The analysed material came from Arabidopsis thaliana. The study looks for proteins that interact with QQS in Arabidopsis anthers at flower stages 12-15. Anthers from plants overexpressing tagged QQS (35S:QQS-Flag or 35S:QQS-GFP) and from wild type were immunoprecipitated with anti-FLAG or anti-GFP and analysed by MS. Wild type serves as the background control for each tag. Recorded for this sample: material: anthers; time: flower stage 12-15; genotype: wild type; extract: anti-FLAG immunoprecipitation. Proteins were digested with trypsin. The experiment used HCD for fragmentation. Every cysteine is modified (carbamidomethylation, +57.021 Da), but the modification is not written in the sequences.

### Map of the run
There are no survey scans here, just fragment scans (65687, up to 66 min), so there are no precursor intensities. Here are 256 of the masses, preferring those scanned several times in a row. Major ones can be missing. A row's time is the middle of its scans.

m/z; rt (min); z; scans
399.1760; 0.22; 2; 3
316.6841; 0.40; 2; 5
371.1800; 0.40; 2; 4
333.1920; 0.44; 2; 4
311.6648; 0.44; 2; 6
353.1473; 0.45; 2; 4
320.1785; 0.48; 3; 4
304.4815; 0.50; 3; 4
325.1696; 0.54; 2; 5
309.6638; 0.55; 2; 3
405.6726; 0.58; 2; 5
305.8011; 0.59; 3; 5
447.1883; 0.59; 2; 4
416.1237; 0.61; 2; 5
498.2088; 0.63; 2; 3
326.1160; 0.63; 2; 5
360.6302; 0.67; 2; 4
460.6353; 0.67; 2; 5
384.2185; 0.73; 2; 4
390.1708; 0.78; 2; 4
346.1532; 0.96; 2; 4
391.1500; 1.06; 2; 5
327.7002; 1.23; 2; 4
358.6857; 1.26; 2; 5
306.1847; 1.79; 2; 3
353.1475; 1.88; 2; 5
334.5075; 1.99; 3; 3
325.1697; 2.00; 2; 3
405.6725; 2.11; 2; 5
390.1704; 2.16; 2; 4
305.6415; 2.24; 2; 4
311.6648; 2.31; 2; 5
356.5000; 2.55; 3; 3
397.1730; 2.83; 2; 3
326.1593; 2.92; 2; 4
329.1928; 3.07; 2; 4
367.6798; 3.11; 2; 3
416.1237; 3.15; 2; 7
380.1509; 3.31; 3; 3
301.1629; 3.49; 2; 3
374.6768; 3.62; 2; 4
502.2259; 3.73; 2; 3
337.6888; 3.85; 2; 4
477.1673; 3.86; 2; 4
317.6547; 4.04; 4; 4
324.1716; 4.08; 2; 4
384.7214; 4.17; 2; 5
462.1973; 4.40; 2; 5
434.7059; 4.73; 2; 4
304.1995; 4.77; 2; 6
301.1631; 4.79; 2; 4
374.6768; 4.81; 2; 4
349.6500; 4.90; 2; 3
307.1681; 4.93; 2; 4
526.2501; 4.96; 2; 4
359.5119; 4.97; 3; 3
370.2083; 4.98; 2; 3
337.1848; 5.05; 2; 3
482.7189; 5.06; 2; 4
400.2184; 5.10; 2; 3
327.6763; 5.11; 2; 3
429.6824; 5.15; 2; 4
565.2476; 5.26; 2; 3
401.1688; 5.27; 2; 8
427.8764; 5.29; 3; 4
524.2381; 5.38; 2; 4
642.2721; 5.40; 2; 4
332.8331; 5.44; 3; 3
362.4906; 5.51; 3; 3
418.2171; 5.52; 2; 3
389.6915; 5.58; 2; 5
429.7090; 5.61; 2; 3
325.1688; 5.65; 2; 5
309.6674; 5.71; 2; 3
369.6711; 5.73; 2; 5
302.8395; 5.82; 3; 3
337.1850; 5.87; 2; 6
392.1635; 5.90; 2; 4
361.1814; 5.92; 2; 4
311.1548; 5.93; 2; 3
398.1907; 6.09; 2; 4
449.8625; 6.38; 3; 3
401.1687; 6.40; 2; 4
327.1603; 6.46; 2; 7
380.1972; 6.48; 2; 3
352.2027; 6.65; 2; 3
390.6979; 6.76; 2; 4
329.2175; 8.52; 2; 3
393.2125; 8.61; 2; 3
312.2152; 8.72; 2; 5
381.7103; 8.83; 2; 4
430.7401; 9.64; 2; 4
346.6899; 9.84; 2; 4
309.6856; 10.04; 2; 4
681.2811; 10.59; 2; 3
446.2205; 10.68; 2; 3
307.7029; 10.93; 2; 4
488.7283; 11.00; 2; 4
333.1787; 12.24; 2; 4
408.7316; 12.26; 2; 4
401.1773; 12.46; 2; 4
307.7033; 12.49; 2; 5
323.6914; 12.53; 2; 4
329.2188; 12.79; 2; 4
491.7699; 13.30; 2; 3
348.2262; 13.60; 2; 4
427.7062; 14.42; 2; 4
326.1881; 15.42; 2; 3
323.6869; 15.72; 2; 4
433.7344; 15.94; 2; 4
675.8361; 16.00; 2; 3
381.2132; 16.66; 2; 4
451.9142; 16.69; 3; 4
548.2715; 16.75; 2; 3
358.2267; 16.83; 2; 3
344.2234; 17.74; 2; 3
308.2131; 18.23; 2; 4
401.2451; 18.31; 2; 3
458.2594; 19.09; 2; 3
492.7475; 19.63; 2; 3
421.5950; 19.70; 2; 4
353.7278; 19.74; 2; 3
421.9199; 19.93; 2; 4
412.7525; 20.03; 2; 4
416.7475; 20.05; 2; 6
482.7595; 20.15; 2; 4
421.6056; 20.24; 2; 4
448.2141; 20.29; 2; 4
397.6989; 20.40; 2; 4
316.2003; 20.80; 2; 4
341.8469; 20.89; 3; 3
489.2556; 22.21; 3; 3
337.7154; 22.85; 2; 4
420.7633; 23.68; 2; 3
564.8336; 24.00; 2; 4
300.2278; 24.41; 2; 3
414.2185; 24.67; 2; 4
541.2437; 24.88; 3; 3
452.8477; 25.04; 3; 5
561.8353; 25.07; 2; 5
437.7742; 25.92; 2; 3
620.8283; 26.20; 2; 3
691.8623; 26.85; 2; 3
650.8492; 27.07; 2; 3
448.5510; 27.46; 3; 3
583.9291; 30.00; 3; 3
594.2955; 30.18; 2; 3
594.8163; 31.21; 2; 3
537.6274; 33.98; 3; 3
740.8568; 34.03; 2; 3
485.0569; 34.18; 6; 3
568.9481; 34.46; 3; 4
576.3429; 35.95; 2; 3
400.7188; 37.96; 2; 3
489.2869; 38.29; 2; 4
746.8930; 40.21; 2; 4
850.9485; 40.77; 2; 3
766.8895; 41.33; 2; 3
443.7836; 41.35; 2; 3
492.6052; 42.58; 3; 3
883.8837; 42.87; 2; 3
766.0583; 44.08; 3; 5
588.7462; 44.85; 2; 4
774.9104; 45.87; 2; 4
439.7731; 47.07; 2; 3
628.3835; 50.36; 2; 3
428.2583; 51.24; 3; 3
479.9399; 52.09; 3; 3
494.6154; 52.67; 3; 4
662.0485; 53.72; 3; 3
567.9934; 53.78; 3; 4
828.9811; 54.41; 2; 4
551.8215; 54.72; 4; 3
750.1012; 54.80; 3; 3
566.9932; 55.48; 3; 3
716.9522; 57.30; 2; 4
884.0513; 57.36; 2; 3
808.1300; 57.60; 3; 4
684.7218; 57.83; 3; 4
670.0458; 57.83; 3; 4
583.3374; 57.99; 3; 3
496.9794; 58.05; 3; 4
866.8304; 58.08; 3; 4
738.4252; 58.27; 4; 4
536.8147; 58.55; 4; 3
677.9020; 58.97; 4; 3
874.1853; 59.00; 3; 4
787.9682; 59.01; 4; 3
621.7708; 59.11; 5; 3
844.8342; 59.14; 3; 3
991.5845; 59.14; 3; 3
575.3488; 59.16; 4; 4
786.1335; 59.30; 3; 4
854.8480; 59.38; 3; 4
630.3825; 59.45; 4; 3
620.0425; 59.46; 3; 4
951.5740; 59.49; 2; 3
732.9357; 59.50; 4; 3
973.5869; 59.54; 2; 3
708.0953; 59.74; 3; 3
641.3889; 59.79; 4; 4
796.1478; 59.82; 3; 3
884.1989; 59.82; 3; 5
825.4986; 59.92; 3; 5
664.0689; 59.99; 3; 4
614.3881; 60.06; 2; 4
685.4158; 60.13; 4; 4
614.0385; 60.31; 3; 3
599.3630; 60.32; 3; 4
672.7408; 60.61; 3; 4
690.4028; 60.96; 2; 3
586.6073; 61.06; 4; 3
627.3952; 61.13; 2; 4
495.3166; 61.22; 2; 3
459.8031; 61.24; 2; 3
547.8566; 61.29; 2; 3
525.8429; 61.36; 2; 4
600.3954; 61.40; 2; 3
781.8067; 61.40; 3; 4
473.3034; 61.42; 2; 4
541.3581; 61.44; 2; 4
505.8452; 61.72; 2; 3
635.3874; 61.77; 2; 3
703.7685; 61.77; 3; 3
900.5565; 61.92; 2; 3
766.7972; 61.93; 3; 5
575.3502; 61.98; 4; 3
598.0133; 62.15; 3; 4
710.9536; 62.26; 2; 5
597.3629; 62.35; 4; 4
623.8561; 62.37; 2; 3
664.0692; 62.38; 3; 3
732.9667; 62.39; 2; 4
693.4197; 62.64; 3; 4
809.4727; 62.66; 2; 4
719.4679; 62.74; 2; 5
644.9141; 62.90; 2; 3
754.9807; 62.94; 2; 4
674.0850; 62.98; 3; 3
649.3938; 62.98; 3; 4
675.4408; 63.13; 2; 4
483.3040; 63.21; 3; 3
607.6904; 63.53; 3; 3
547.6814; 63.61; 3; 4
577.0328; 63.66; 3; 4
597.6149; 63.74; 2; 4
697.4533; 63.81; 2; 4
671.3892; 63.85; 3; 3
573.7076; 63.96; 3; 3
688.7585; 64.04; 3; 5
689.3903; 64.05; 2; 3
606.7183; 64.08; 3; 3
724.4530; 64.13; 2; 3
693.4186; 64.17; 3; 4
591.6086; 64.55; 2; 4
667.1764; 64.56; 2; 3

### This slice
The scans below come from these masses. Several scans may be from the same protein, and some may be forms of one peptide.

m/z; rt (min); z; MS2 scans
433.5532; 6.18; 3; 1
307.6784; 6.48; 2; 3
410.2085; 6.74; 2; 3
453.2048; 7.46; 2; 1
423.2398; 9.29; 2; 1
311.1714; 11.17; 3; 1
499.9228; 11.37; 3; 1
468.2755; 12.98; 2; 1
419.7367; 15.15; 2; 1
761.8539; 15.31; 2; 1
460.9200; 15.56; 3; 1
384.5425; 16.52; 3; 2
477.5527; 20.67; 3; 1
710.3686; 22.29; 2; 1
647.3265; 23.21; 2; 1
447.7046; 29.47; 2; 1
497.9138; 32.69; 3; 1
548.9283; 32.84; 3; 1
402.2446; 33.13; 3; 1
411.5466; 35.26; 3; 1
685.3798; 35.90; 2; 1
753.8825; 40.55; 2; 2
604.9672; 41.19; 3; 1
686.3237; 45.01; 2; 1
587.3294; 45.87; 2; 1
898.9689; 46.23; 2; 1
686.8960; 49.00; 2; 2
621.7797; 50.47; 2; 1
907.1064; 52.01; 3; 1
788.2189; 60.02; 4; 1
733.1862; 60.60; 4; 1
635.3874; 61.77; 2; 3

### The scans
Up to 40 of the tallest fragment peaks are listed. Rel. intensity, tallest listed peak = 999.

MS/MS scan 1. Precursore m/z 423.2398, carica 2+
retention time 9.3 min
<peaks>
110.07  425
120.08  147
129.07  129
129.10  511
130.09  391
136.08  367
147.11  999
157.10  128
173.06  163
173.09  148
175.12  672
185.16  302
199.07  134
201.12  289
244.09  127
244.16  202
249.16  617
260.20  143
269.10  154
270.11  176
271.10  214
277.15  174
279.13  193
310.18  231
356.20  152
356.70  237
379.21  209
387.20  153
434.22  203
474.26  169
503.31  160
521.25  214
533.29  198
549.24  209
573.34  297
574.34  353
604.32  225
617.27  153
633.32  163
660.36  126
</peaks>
Candidate peptides: no peptide assigned

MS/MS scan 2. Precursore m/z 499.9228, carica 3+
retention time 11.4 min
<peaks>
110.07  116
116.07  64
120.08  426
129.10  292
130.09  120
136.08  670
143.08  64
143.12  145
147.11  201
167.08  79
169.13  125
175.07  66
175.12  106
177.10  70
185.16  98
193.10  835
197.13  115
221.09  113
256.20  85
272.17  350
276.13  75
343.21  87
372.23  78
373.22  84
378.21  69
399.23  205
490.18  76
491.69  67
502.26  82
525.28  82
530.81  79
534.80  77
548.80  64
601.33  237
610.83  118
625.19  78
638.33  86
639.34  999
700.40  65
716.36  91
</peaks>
Candidate peptides: not identified

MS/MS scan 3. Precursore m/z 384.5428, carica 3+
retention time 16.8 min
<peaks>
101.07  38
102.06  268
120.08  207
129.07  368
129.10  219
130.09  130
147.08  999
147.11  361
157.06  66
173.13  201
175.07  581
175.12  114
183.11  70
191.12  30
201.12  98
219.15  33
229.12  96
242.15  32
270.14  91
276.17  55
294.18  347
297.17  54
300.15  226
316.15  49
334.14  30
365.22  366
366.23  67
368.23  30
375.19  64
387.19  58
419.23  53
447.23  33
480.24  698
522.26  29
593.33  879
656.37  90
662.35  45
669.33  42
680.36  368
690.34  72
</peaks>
Candidate peptides: no confident match

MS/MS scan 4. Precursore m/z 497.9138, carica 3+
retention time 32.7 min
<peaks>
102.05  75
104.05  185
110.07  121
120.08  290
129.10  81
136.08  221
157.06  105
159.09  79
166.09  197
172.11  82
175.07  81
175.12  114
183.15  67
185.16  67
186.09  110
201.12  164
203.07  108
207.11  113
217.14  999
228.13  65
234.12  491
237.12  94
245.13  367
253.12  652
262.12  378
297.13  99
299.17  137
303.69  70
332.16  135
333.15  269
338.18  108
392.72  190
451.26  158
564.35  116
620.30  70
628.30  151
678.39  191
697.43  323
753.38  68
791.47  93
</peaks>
Candidate peptides:
1. RGGIDEPFAWESK [60%]
Source protein: Ribonuclease TUDOR 1 (TSN1, Q8VZG7), if the peptide is right
Fragment assignments:
- 120.08: Imm-F
- 628.30: b6+
- 129.10: y1-H2O+
- 159.09: Imm-W
- 102.05: Imm-E
- 620.30: y5+

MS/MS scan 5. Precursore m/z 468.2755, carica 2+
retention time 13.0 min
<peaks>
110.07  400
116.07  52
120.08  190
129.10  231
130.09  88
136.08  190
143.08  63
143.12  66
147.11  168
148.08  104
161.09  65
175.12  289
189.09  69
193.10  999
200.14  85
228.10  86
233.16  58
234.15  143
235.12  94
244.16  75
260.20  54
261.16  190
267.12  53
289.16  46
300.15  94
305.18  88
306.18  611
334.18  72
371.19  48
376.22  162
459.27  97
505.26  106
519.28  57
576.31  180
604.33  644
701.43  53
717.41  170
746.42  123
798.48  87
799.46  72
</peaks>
Candidate peptides:
1. HPNVVTLR [75%]
2. KRQAFASK [5%]
Source protein: LRR receptor-like serine/threonine-protein kinase GHR1 (GHR1, C0LGQ9), if the peptide is right
Fragment assignments for the first candidate:
- 110.07: Imm-H
- 175.12: y1+
- 459.27: parent-H2O++
- 235.12: b2+
- 798.48: y7+
- 701.43: y6+

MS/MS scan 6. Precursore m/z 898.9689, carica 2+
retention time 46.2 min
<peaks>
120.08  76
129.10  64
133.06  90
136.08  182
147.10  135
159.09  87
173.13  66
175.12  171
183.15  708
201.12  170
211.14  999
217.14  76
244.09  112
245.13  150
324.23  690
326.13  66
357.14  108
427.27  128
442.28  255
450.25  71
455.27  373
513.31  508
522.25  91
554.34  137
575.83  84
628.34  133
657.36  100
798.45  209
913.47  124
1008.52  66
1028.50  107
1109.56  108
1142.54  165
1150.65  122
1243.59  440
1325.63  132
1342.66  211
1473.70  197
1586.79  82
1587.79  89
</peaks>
Candidate peptides:
1. PIIMVTNDDGIDAPGLR [99%]
Source protein: At4g14930 (DL3505W, Q8LAM2)
Fragment assignments:
- 211.14: b2+
- 183.15: a2+
- 324.23: b3+
- 513.31: y5+
- 1243.59: y12+
- 455.27: b4+
- 442.28: y4+
- 1342.66: y13+
- 798.45: y8+
- 1473.70: y14+
- 175.12: y1+
- 201.12: int. VT
- 1142.54: y11+
- 245.13: int. IM
- 554.34: b5+
- 628.34: y6+
- 1325.63: y13-NH3+
- 427.27: a4+
- 913.47: y9+
- 1028.50: y10+
- 1587.79: y15+ M+1
- 1586.79: y15+
- 217.14: int. IM-CO
- 173.13: int. VT-CO

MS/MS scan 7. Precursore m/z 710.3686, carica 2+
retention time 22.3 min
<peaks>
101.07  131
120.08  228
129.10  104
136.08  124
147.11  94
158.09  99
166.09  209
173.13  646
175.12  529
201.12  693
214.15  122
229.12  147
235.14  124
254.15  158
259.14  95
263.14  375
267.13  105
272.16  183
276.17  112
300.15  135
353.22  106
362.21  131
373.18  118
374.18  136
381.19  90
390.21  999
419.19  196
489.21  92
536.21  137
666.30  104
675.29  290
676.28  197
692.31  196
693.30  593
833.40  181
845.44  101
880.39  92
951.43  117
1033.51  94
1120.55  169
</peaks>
Candidate peptides:
1. TVVSSLSDNEAAVK [90%]
Source protein: AP-3 complex subunit delta (DELTA-ADR, Q9C744)
Fragment assignments:
- 201.12: b2+
- 173.13: a2+
- 833.40: y8+
- 1120.55: y11+
- 129.10: y1-H2O+
- 1033.51: y10+
- 147.11: y1+

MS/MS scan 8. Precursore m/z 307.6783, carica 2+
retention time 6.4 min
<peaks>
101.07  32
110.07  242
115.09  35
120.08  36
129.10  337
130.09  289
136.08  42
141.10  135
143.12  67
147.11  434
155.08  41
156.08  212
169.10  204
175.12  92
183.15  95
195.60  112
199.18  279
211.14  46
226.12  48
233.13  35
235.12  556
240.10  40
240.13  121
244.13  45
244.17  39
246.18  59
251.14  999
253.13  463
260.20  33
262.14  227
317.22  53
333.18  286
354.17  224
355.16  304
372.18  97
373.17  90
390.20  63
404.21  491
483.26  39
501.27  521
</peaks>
Candidate peptides: none found

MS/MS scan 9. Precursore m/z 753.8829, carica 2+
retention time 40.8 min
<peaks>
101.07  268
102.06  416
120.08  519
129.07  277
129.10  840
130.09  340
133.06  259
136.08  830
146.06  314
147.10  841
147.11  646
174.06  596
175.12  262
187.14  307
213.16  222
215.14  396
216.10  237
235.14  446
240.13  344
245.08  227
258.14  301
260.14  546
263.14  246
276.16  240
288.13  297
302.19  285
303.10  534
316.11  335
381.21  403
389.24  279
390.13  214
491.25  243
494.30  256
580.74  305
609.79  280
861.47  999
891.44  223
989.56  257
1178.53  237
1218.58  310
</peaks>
Candidate peptides:
1. [Acetyl]-MESQKPIFDLEK [99%]
Source protein: Glutathione synthetase, chloroplastic (GSH2, P46416)
Fragment assignments:
- 861.47: y7+
- 129.10: y1-H2O+
- 147.11: y1+
- 174.06: b1+
- 303.10: b2+
- 120.08: Imm-F
- 102.06: Imm-E
- 130.09: y1-NH3+
- 146.06: a1+
- 258.14: y2-H2O+
- 389.24: y3+
- 101.07: Imm-Q
- 989.56: y8+
- 276.16: y2+
- 390.13: b3+

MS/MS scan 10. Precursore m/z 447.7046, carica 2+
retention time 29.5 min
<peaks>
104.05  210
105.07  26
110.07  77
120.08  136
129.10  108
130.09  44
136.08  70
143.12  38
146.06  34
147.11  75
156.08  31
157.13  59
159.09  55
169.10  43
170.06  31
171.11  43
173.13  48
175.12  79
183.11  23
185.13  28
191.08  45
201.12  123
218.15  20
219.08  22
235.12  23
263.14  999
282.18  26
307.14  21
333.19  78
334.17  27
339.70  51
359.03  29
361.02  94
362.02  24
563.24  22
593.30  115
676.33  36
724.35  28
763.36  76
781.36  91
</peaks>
Candidate peptides:
1. MSLDDWK [98%]
Source protein: Leucine-rich repeat (LRR) family protein (At1g33590, A0A1P8AWX3)
Fragment assignments:
- 104.05: Imm-M
- 129.10: y1-H2O+
- 333.19: y2+
- 763.36: y6+
- 147.11: y1+
- 159.09: Imm-W
- 191.08: a2+
- 130.09: y1-NH3+
- 676.33: y5+
- 563.24: y4+
- 219.08: b2+

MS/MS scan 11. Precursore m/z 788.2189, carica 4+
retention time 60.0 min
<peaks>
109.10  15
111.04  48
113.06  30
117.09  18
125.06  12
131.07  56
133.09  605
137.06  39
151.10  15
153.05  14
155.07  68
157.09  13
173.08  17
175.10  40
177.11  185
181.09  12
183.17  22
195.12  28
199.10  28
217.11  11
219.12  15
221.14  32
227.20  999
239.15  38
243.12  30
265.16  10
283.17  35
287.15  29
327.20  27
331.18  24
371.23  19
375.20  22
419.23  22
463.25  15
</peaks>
Candidate peptides: no reliable match

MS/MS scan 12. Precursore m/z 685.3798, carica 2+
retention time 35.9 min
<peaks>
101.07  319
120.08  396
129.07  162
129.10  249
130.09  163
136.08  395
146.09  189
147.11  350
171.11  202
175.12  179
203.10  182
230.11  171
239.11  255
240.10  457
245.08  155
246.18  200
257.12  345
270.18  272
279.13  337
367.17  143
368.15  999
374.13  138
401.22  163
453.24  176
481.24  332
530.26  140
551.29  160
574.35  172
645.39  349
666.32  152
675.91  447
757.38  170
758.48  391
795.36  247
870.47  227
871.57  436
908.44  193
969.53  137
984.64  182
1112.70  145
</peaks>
Candidate peptides:
1. AVVMVIVQPEER [90%]
Source protein: Glutathione synthetase, chloroplastic (GSH2, P46416)
Fragment assignments:
- 101.07: Imm-Q
- 270.18: b3+
- 870.47: y7+
- 171.11: b2+
- 175.12: y1+
- 757.38: y6+
- 401.22: b4+
- 530.26: y4+
- 969.53: y8+
Probably co-isolated: QQQILLATQVVK, charge 2, m/z 684.91; its peaks: y1+ 147.11, y2+ 246.18, b2+ 257.12, y5+ 574.35, y6+ 645.39, y9+ 984.64, y10+ 1112.70

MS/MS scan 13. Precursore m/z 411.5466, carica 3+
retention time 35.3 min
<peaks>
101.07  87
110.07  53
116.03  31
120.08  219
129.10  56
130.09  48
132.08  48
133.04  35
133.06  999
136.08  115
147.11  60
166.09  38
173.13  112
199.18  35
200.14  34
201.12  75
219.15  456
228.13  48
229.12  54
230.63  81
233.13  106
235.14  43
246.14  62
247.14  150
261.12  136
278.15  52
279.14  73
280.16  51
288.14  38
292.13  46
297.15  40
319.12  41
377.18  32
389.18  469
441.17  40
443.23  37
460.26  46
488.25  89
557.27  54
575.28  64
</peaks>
Candidate peptides:
1. CWYVHNLLK [55%]
Source protein: Ubiquitin-fold modifier-conjugating enzyme 1 (At1g27530, Q9SXC8), if the peptide is right
Fragment assignments:
- 136.08: Imm-Y
- 147.11: y1+
- 129.10: y1-H2O+
- 110.07: Imm-H
- 130.09: y1-NH3+
- 319.12: a2+
- 133.04: a1+

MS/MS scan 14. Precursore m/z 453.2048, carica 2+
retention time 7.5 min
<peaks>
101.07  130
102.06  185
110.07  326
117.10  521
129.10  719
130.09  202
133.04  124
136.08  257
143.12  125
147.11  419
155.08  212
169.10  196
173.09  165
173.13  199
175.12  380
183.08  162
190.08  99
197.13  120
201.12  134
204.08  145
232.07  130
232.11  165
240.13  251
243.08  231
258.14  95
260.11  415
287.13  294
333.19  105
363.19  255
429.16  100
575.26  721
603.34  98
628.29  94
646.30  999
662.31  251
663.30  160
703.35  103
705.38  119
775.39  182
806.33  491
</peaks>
Candidate peptides:
1. VCAPDSEK [99%]
Source protein: At4g14930 (DL3505W, Q8LAM2)
Fragment assignments:
- 646.30: y6+
- 575.26: y5+
- 129.10: y1-H2O+
- 806.33: y7+
- 147.11: y1+
- 260.11: b2+
- 363.19: y3+
- 130.09: y1-NH3+
- 102.06: Imm-E
- 232.11: a2+
- 133.04: Imm-C(cam)
- 429.16: int. PDSE
- 258.14: y2-H2O+
- 628.29: y6-H2O+

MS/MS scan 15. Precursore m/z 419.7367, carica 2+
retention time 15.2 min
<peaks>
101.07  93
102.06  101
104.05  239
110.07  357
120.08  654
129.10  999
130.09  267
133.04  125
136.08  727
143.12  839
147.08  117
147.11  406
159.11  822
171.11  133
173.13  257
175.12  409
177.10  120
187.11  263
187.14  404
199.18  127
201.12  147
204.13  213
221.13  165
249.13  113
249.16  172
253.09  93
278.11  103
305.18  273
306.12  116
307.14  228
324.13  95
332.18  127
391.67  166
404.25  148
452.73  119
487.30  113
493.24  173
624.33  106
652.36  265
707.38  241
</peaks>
Candidate peptides:
1. TLGYGSIK [85%]
Source protein: Protein RALF-like 16 (RALFL16, A8MRM1)
Fragment assignments:
- 129.10: y1-H2O+
- 136.08: Imm-Y
- 147.11: y1+
- 187.14: a2+
- 130.09: y1-NH3+
- 404.25: y4+
- 624.33: y6+

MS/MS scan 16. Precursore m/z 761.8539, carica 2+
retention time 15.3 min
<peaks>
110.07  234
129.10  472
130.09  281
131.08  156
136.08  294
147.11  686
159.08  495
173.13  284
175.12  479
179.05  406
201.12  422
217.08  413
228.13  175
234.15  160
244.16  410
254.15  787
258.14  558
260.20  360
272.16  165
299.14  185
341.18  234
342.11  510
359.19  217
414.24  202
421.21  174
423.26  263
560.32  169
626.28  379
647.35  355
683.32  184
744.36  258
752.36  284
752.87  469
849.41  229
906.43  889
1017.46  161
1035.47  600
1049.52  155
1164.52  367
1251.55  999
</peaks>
Candidate peptides:
1. ASISEEGSDSHYLK [99%]
Source protein: At4g14930 (DL3505W, Q8LAM2)
Fragment assignments:
- 1251.55: y11+
- 906.43: y8+
- 254.15: b3-H2O+
- 147.11: y1+
- 1035.47: y9+
- 159.08: b2+
- 129.10: y1-H2O+
- 201.12: int. SI
- 217.08: int. SE
- 244.16: a3+
- 626.28: y11++
- 1164.52: y10+
- 260.20: y2+
- 647.35: y5+
- 136.08: Imm-Y
- 173.13: int. SI-CO
- 130.09: y1-NH3+
- 423.26: y3+
- 744.36: y6-H2O+
- 341.18: b4-H2O+
- 110.07: Imm-H
- 849.41: y7+
- 359.19: b4+
- 560.32: y4+
- 272.16: b3+
- 1017.46: y9-H2O+
- 131.08: a2+

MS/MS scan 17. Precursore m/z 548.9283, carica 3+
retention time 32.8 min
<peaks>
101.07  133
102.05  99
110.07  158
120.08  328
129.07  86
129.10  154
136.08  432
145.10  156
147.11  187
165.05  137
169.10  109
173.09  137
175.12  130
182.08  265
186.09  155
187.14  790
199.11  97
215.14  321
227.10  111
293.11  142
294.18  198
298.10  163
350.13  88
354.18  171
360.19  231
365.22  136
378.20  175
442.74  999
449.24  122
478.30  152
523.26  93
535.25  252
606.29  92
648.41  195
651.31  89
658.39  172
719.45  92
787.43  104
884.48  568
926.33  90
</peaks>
Candidate peptides:
1. ATCHPDDEAGLLAFK [99%]
Source protein: Leucine-rich repeat (LRR) family protein (At1g33590, A0A1P8AWX3)
Fragment assignments:
- 120.08: Imm-F
- 294.18: y2+
- 648.41: y6+
- 147.11: y1+
- 110.07: Imm-H
- 145.10: a2+
- 129.10: y1-H2O+
- 478.30: y4+
- 173.09: b2+
- 365.22: y3+
- 102.05: Imm-E
- 719.45: y7+
- 926.33: b8+

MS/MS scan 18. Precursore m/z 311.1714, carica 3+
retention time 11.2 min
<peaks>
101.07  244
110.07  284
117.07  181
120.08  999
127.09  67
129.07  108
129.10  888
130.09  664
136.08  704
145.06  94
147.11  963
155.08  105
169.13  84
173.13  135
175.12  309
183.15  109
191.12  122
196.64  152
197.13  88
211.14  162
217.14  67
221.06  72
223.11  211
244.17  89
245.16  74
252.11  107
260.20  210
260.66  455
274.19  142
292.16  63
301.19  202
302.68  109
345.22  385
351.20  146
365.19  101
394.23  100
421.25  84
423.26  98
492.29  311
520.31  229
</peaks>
Candidate peptides:
1. GSYNHLIK [90%]
Source protein: LIM domain-containing protein WLIM2a (WLIN2A, O04193) (or a close relative)
Fragment assignments:
- 147.11: y1+
- 129.10: y1-H2O+
- 136.08: Imm-Y
- 130.09: y1-NH3+
- 110.07: Imm-H
- 260.20: y2+
- 117.07: a2+
- 365.19: int. NHL
- 394.23: y6++
- 145.06: b2+
- 292.16: y7+++

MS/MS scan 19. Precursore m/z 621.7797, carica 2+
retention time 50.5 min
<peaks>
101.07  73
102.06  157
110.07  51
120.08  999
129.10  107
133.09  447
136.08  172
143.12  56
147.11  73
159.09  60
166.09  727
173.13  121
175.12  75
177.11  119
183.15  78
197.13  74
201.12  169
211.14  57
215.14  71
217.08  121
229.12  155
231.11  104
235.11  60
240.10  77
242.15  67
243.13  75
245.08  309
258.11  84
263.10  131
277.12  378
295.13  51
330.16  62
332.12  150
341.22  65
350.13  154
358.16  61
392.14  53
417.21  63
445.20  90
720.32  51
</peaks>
Candidate peptides:
1. FDSLEQLDEF [99%]
Source protein: Cytochrome b559 subunit alpha (psbE, P56779)
Fragment assignments:
- 120.08: Imm-F
- 166.09: y1+
- 277.12: y2-H2O+
- 245.08: int. DE
- 201.12: int. SL
- 102.06: Imm-E
- 229.12: int. LD
- 350.13: b3+
- 332.12: b3-H2O+
- 263.10: b2+
- 217.08: int. DE-CO
- 173.13: int. SL-CO
- 258.11: int. EQ
- 240.10: int. EQ-H2O
- 243.13: int. LE
- 101.07: Imm-Q
- 215.14: int. LE-CO
- 242.15: int. QL
- 330.16: int. SLE
- 358.16: int. LDE
- 235.11: a2+
- 392.14: y3-H2O+
- 295.13: y2+
- 720.32: b6+

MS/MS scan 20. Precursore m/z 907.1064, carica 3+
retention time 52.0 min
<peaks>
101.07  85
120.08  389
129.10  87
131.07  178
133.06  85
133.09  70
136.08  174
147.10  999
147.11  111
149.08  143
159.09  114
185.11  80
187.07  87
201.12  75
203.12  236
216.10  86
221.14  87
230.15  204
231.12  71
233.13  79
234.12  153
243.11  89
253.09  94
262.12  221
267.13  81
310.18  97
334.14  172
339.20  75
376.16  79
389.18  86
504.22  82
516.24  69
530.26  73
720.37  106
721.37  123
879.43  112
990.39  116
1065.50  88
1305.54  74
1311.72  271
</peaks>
Candidate peptides:
1. EGFITVTPLGALSQTDVDCQNYYK [90%]
Source protein: At4g14930 (DL3505W, Q8LAM2)
Fragment assignments:
- 120.08: Imm-F
- 136.08: Imm-Y
- 334.14: b3+
- 990.39: y7+
- 147.11: y1+
- 310.18: y2+
- 129.10: y1-H2O+
- 187.07: b2+
- 101.07: Imm-Q
- 339.20: int. PLGA
- 1305.54: y10+
- 530.26: b5-H2O+

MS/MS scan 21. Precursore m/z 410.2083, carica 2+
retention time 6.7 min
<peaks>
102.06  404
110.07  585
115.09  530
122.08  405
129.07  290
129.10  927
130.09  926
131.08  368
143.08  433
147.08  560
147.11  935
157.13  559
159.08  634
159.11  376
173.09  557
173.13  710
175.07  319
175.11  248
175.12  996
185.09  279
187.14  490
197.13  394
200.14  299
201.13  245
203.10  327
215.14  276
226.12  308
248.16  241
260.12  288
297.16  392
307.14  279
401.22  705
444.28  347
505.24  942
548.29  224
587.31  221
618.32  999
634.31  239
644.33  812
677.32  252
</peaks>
Candidate peptides:
1. AAELQCK [90%]
Source protein: Ribonuclease TUDOR 1 (TSN1, Q8VZG7)
Fragment assignments:
- 147.11: y1+
- 129.10: y1-H2O+
- 130.09: y1-NH3+
- 115.09: a2+
- 143.08: b2+
- 102.06: Imm-E
- 307.14: y2+
- 677.32: y5+
- 548.29: y4+

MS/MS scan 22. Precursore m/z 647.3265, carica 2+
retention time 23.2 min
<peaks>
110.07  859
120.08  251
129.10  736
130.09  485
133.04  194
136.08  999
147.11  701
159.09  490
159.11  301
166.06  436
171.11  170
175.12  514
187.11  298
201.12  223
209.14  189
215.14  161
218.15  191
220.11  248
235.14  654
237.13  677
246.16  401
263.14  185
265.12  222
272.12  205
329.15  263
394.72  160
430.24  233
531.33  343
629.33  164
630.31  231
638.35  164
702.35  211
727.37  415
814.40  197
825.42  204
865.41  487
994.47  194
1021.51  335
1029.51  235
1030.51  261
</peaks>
Candidate peptides:
1. SVISCLQSQSGK [90%]
Source protein: Pyridoxal phosphate (PLP)-dependent transferases superfamily protein (At5g66950, A0A5S9YHY8)
Fragment assignments:
- 129.10: y1-H2O+
- 147.11: y1+
- 130.09: y1-NH3+
- 159.11: a2+
- 187.11: b2+
- 994.47: y9+
- 133.04: Imm-C(cam)

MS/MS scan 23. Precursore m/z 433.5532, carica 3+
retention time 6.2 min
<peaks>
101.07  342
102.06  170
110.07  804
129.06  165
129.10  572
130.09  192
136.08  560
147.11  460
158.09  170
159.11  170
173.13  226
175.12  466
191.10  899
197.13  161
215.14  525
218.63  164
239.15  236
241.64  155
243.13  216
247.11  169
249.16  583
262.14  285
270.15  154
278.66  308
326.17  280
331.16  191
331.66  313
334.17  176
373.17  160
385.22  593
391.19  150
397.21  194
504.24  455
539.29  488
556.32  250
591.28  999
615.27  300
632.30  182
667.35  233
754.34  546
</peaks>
Candidate peptides:
1. VREPGQQNQDK [99%]
Source protein: Ribonuclease TUDOR 1 (TSN1, Q8VZG7)
Fragment assignments:
- 591.28: y10-H2O++
- 385.22: b3+
- 129.10: y1-H2O+
- 539.29: b5+
- 147.11: y1+
- 504.24: y4+
- 101.07: Imm-Q
- 615.27: y5-NH3+
- 262.14: y2+
- 239.15: b2-NH3+
- 667.35: b6+
- 130.09: y1-NH3+
- 632.30: y5+
- 102.06: Imm-E
- 373.17: y3-NH3+
- 241.64: b4++
- 270.15: b5++

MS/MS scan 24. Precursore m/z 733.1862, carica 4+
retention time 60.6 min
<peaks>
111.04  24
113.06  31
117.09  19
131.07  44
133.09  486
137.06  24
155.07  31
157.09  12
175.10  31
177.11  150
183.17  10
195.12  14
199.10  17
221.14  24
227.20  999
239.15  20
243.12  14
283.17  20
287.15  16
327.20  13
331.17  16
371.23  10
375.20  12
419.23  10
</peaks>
Candidate peptides: none found

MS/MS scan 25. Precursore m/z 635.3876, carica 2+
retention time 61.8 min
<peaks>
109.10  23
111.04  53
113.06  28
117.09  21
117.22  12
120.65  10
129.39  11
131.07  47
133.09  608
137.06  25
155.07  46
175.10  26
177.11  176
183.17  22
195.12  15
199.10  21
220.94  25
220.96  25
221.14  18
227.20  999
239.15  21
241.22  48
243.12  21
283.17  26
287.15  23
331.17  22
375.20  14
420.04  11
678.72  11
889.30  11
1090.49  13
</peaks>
Candidate peptides: unassigned

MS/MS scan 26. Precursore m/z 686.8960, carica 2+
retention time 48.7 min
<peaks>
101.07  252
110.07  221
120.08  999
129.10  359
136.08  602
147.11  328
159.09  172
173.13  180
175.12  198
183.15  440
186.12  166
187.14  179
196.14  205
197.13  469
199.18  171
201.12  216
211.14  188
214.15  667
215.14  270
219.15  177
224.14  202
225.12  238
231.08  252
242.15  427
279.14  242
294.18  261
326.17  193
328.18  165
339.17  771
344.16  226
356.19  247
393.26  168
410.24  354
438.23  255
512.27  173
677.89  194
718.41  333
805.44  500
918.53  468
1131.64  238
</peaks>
Candidate peptides:
1. QLNVISPEVVFK [99%]
Source protein: 3-hydroxyisobutyryl-CoA hydrolase-like protein 5 (At1g06550, Q9SHJ8)
Fragment assignments:
- 120.08: Imm-F
- 339.17: b3-NH3+
- 214.15: a2+
- 805.44: y7+
- 918.53: y8+
- 242.15: b2+
- 129.10: y1-H2O+
- 718.41: y6+
- 147.11: y1+
- 294.18: y2+
- 438.23: b4-NH3+
- 101.07: a1+
- 356.19: b3+
- 1131.64: y10+
- 225.12: b2-NH3+
- 201.12: int. IS
- 224.14: b2-H2O+
- 677.89: parent-H2O++
- 326.17: int. PEV
- 173.13: int. IS-CO
- 328.18: int. EVV

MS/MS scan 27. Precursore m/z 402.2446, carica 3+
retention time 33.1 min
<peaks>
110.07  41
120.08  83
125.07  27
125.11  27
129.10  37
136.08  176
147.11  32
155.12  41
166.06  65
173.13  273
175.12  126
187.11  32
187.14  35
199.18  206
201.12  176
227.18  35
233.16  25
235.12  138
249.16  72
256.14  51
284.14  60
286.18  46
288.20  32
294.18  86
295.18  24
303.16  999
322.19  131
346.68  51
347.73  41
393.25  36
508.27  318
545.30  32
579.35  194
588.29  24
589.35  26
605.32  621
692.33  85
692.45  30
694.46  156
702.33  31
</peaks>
Candidate peptides:
1. LYPHPPVLIR [90%]
Source protein: Carotene epsilon-monooxygenase, chloroplastic (CYP97C1, Q6TBX7)
Fragment assignments:
- 136.08: Imm-Y
- 694.46: y6+
- 175.12: y1+
- 249.16: a2+
- 347.73: y6++
- 110.07: Imm-H
- 288.20: y2+

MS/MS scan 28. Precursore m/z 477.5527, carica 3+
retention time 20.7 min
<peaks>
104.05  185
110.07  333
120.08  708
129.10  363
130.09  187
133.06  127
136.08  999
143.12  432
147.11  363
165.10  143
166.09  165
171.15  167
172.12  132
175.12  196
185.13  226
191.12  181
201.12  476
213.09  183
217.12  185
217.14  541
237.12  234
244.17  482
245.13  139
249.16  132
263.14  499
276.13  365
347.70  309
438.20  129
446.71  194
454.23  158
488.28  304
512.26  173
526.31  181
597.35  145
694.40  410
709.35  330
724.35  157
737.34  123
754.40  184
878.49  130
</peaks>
Candidate peptides:
1. EDYLECLHHSK [60%]
Source protein: NADH dehydrogenase [ubiquinone] iron-sulfur protein 5-A (At2g47690, O82238) (or a close relative), if the peptide is right
Fragment assignments:
- 136.08: Imm-Y
- 147.11: y1+
- 129.10: y1-H2O+
- 110.07: Imm-H
- 446.71: y7-H2O++
- 130.09: y1-NH3+
- 217.12: y2-NH3+
- 512.26: y8++

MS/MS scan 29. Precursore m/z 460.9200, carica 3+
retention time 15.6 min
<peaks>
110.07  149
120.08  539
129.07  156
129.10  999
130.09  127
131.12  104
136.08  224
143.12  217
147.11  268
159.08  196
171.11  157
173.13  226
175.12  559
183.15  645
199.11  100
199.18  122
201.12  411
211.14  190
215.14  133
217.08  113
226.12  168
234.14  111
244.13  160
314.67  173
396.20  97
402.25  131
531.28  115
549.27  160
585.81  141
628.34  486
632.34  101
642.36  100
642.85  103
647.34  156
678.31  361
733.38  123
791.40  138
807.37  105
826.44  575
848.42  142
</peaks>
Candidate peptides:
1. PLTDKPTPELNR [99%]
Source protein: LIM domain-containing protein WLIM2a (WLIN2A, O04193)
Fragment assignments:
- 183.15: a2+
- 826.44: y7+
- 175.12: y1+
- 628.34: y5+
- 211.14: b2+
- 314.67: y5++
- 585.81: y10++
- 402.25: y3+
- 531.28: y4+
- 642.85: y11++ M+1
- 642.36: y11++

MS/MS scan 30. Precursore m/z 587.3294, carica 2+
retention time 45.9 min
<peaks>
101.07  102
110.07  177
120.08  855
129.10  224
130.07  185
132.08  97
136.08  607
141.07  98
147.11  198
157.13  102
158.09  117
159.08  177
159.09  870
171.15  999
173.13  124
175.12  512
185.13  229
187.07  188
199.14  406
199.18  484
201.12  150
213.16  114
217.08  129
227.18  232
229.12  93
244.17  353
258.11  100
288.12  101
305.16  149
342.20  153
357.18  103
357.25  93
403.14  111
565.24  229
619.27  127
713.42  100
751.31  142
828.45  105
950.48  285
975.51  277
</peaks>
Candidate peptides:
1. VVFDLNEIPK [99%]
Source protein: FT-interacting protein 4 (FTIP4, Q9C8H3)
Fragment assignments:
- 171.15: a2+
- 120.08: Imm-F
- 199.14: b2+
- 244.17: y2+
- 975.51: y8+
- 129.10: y1-H2O+
- 147.11: y1+
- 828.45: y7+
- 357.18: int. LNE
- 713.42: y6+
- 357.25: y3+

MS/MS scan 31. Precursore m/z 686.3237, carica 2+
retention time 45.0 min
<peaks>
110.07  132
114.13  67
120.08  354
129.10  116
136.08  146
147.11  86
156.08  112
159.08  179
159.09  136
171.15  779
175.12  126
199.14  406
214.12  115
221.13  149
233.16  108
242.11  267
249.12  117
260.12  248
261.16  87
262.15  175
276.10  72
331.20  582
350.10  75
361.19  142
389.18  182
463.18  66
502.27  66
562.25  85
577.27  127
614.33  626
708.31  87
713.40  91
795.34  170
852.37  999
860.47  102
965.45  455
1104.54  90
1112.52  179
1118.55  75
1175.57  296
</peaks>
Candidate peptides:
1. TGTFLGSMWESR [99%]
Source protein: Ribonuclease TUDOR 1 (TSN1, Q8VZG7)
Fragment assignments:
- 852.37: y7+
- 965.45: y8+
- 120.08: Imm-F
- 242.11: b3-H2O+
- 260.12: b3+
- 389.18: b4-H2O+
- 159.08: b2+
- 1112.52: y9+
- 262.15: y2+
- 795.34: y6+
- 221.13: int. TF-CO
- 159.09: Imm-W
- 577.27: y4+
- 175.12: y1+
- 249.12: int. TF
- 233.16: int. FL-CO
- 708.31: y5+
- 261.16: int. FL
- 276.10: int. GSM
- 502.27: b5-H2O+

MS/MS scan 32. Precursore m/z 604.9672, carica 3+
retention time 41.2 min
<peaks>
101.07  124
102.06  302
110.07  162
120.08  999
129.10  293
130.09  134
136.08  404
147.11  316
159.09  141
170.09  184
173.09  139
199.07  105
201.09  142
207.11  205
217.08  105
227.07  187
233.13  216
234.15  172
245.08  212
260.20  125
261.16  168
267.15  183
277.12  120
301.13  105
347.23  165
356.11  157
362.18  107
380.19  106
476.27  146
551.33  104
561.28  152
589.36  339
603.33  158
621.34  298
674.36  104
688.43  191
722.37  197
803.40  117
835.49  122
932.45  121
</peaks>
Candidate peptides:
1. ELHLQPYEEINWNK [99%]
Source protein: Amyrin synthase LUP2 (LUP2, Q8RWT0) (or a close relative)
Fragment assignments:
- 136.08: Imm-Y
- 147.11: y1+
- 102.06: a1+
- 621.34: b5+
- 129.10: y1-H2O+
- 261.16: y2+
- 110.07: Imm-H
- 603.33: b5-H2O+
- 561.28: y4+
- 159.09: Imm-W
- 130.09: y1-NH3+
- 101.07: Imm-Q
- 932.45: y7+
- 803.40: y6+
- 362.18: b3-H2O+
- 380.19: b3+
- 674.36: y5+

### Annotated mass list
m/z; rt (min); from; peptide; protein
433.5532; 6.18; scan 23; VREPGQQNQDK; TSN1
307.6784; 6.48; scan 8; unassigned; -
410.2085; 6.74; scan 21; AAELQCK; TSN1
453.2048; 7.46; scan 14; VCAPDSEK; At4g14930 (Q8LAM2)
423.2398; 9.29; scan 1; unassigned; -
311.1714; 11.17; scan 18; GSYNHLIK; WLIN2A (or a close relative)
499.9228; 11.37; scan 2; unassigned; -
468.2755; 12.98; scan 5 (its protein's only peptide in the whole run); HPNVVTLR (uncertain); GHR1, if the peptide is right (rests on one peptide)
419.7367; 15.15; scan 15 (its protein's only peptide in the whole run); TLGYGSIK; RALFL16 (rests on one peptide)
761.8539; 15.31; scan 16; ASISEEGSDSHYLK; At4g14930 (Q8LAM2)
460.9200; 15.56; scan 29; PLTDKPTPELNR; WLIN2A
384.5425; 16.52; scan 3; unassigned; -
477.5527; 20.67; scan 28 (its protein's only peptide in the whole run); EDYLECLHHSK (uncertain); At2g47690 (or a close relative), if the peptide is right (rests on one peptide)
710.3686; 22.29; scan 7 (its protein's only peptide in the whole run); TVVSSLSDNEAAVK; DELTA-ADR (rests on one peptide)
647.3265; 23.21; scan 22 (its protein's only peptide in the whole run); SVISCLQSQSGK; Pyridoxal phosphate (PLP)-dependent transferases superfamily protein (A0A5S9YHY8) (rests on one peptide)
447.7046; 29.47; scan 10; MSLDDWK; Leucine-rich repeat (LRR) family protein (A0A1P8AWX3)
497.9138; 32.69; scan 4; RGGIDEPFAWESK (uncertain); TSN1, if the peptide is right
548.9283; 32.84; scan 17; ATCHPDDEAGLLAFK; Leucine-rich repeat (LRR) family protein (A0A1P8AWX3)
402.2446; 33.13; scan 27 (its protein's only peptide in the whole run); LYPHPPVLIR; CYP97C1 (rests on one peptide)
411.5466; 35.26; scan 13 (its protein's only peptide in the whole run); CWYVHNLLK (uncertain); At1g27530, if the peptide is right (rests on one peptide)
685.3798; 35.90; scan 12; AVVMVIVQPEER; GSH2
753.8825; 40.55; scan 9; [Acetyl]-MESQKPIFDLEK; GSH2
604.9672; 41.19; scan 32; ELHLQPYEEINWNK; LUP2 (or a close relative)
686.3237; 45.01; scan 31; TGTFLGSMWESR; TSN1
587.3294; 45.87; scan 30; VVFDLNEIPK; FTIP4
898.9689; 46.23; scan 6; PIIMVTNDDGIDAPGLR; At4g14930 (Q8LAM2)
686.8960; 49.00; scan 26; QLNVISPEVVFK; At1g06550
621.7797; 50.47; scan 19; FDSLEQLDEF; psbE
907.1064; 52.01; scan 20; EGFITVTPLGALSQTDVDCQNYYK; At4g14930 (Q8LAM2)
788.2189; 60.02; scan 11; unassigned; -
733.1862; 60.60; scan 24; unassigned; -
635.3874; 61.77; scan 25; unassigned; -

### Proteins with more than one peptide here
- Scans 6, 14, 16 and 20: 4 peptides of At4g14930 (DL3505W, Q8LAM2). These scans cover residues 14-30, 46-53 and 262-299 of its 315 residues.
- Scans 9 and 12: 2 peptides of Glutathione synthetase, chloroplastic (GSH2, P46416). These scans cover residues 62-73 and 271-282 of its 539 residues.
- Scans 10 and 17: 2 peptides of Leucine-rich repeat (LRR) family protein (At1g33590, A0A1P8AWX3). These scans cover residues 62-76 and 393-399 of its 514 residues.
- Scans 18 and 29: 2 peptides of LIM domain-containing protein WLIM2a (WLIN2A, O04193). These scans cover residues 82-93 and 169-176 of its 200 residues. 1 of the peptides could also come from a close relative.
- Scans 21, 23 and 31: 3 peptides of Ribonuclease TUDOR 1 (TSN1, Q8VZG7). These scans cover residues 116-126, 349-355 and 656-667 of its 991 residues. Scan 4 may belong here too.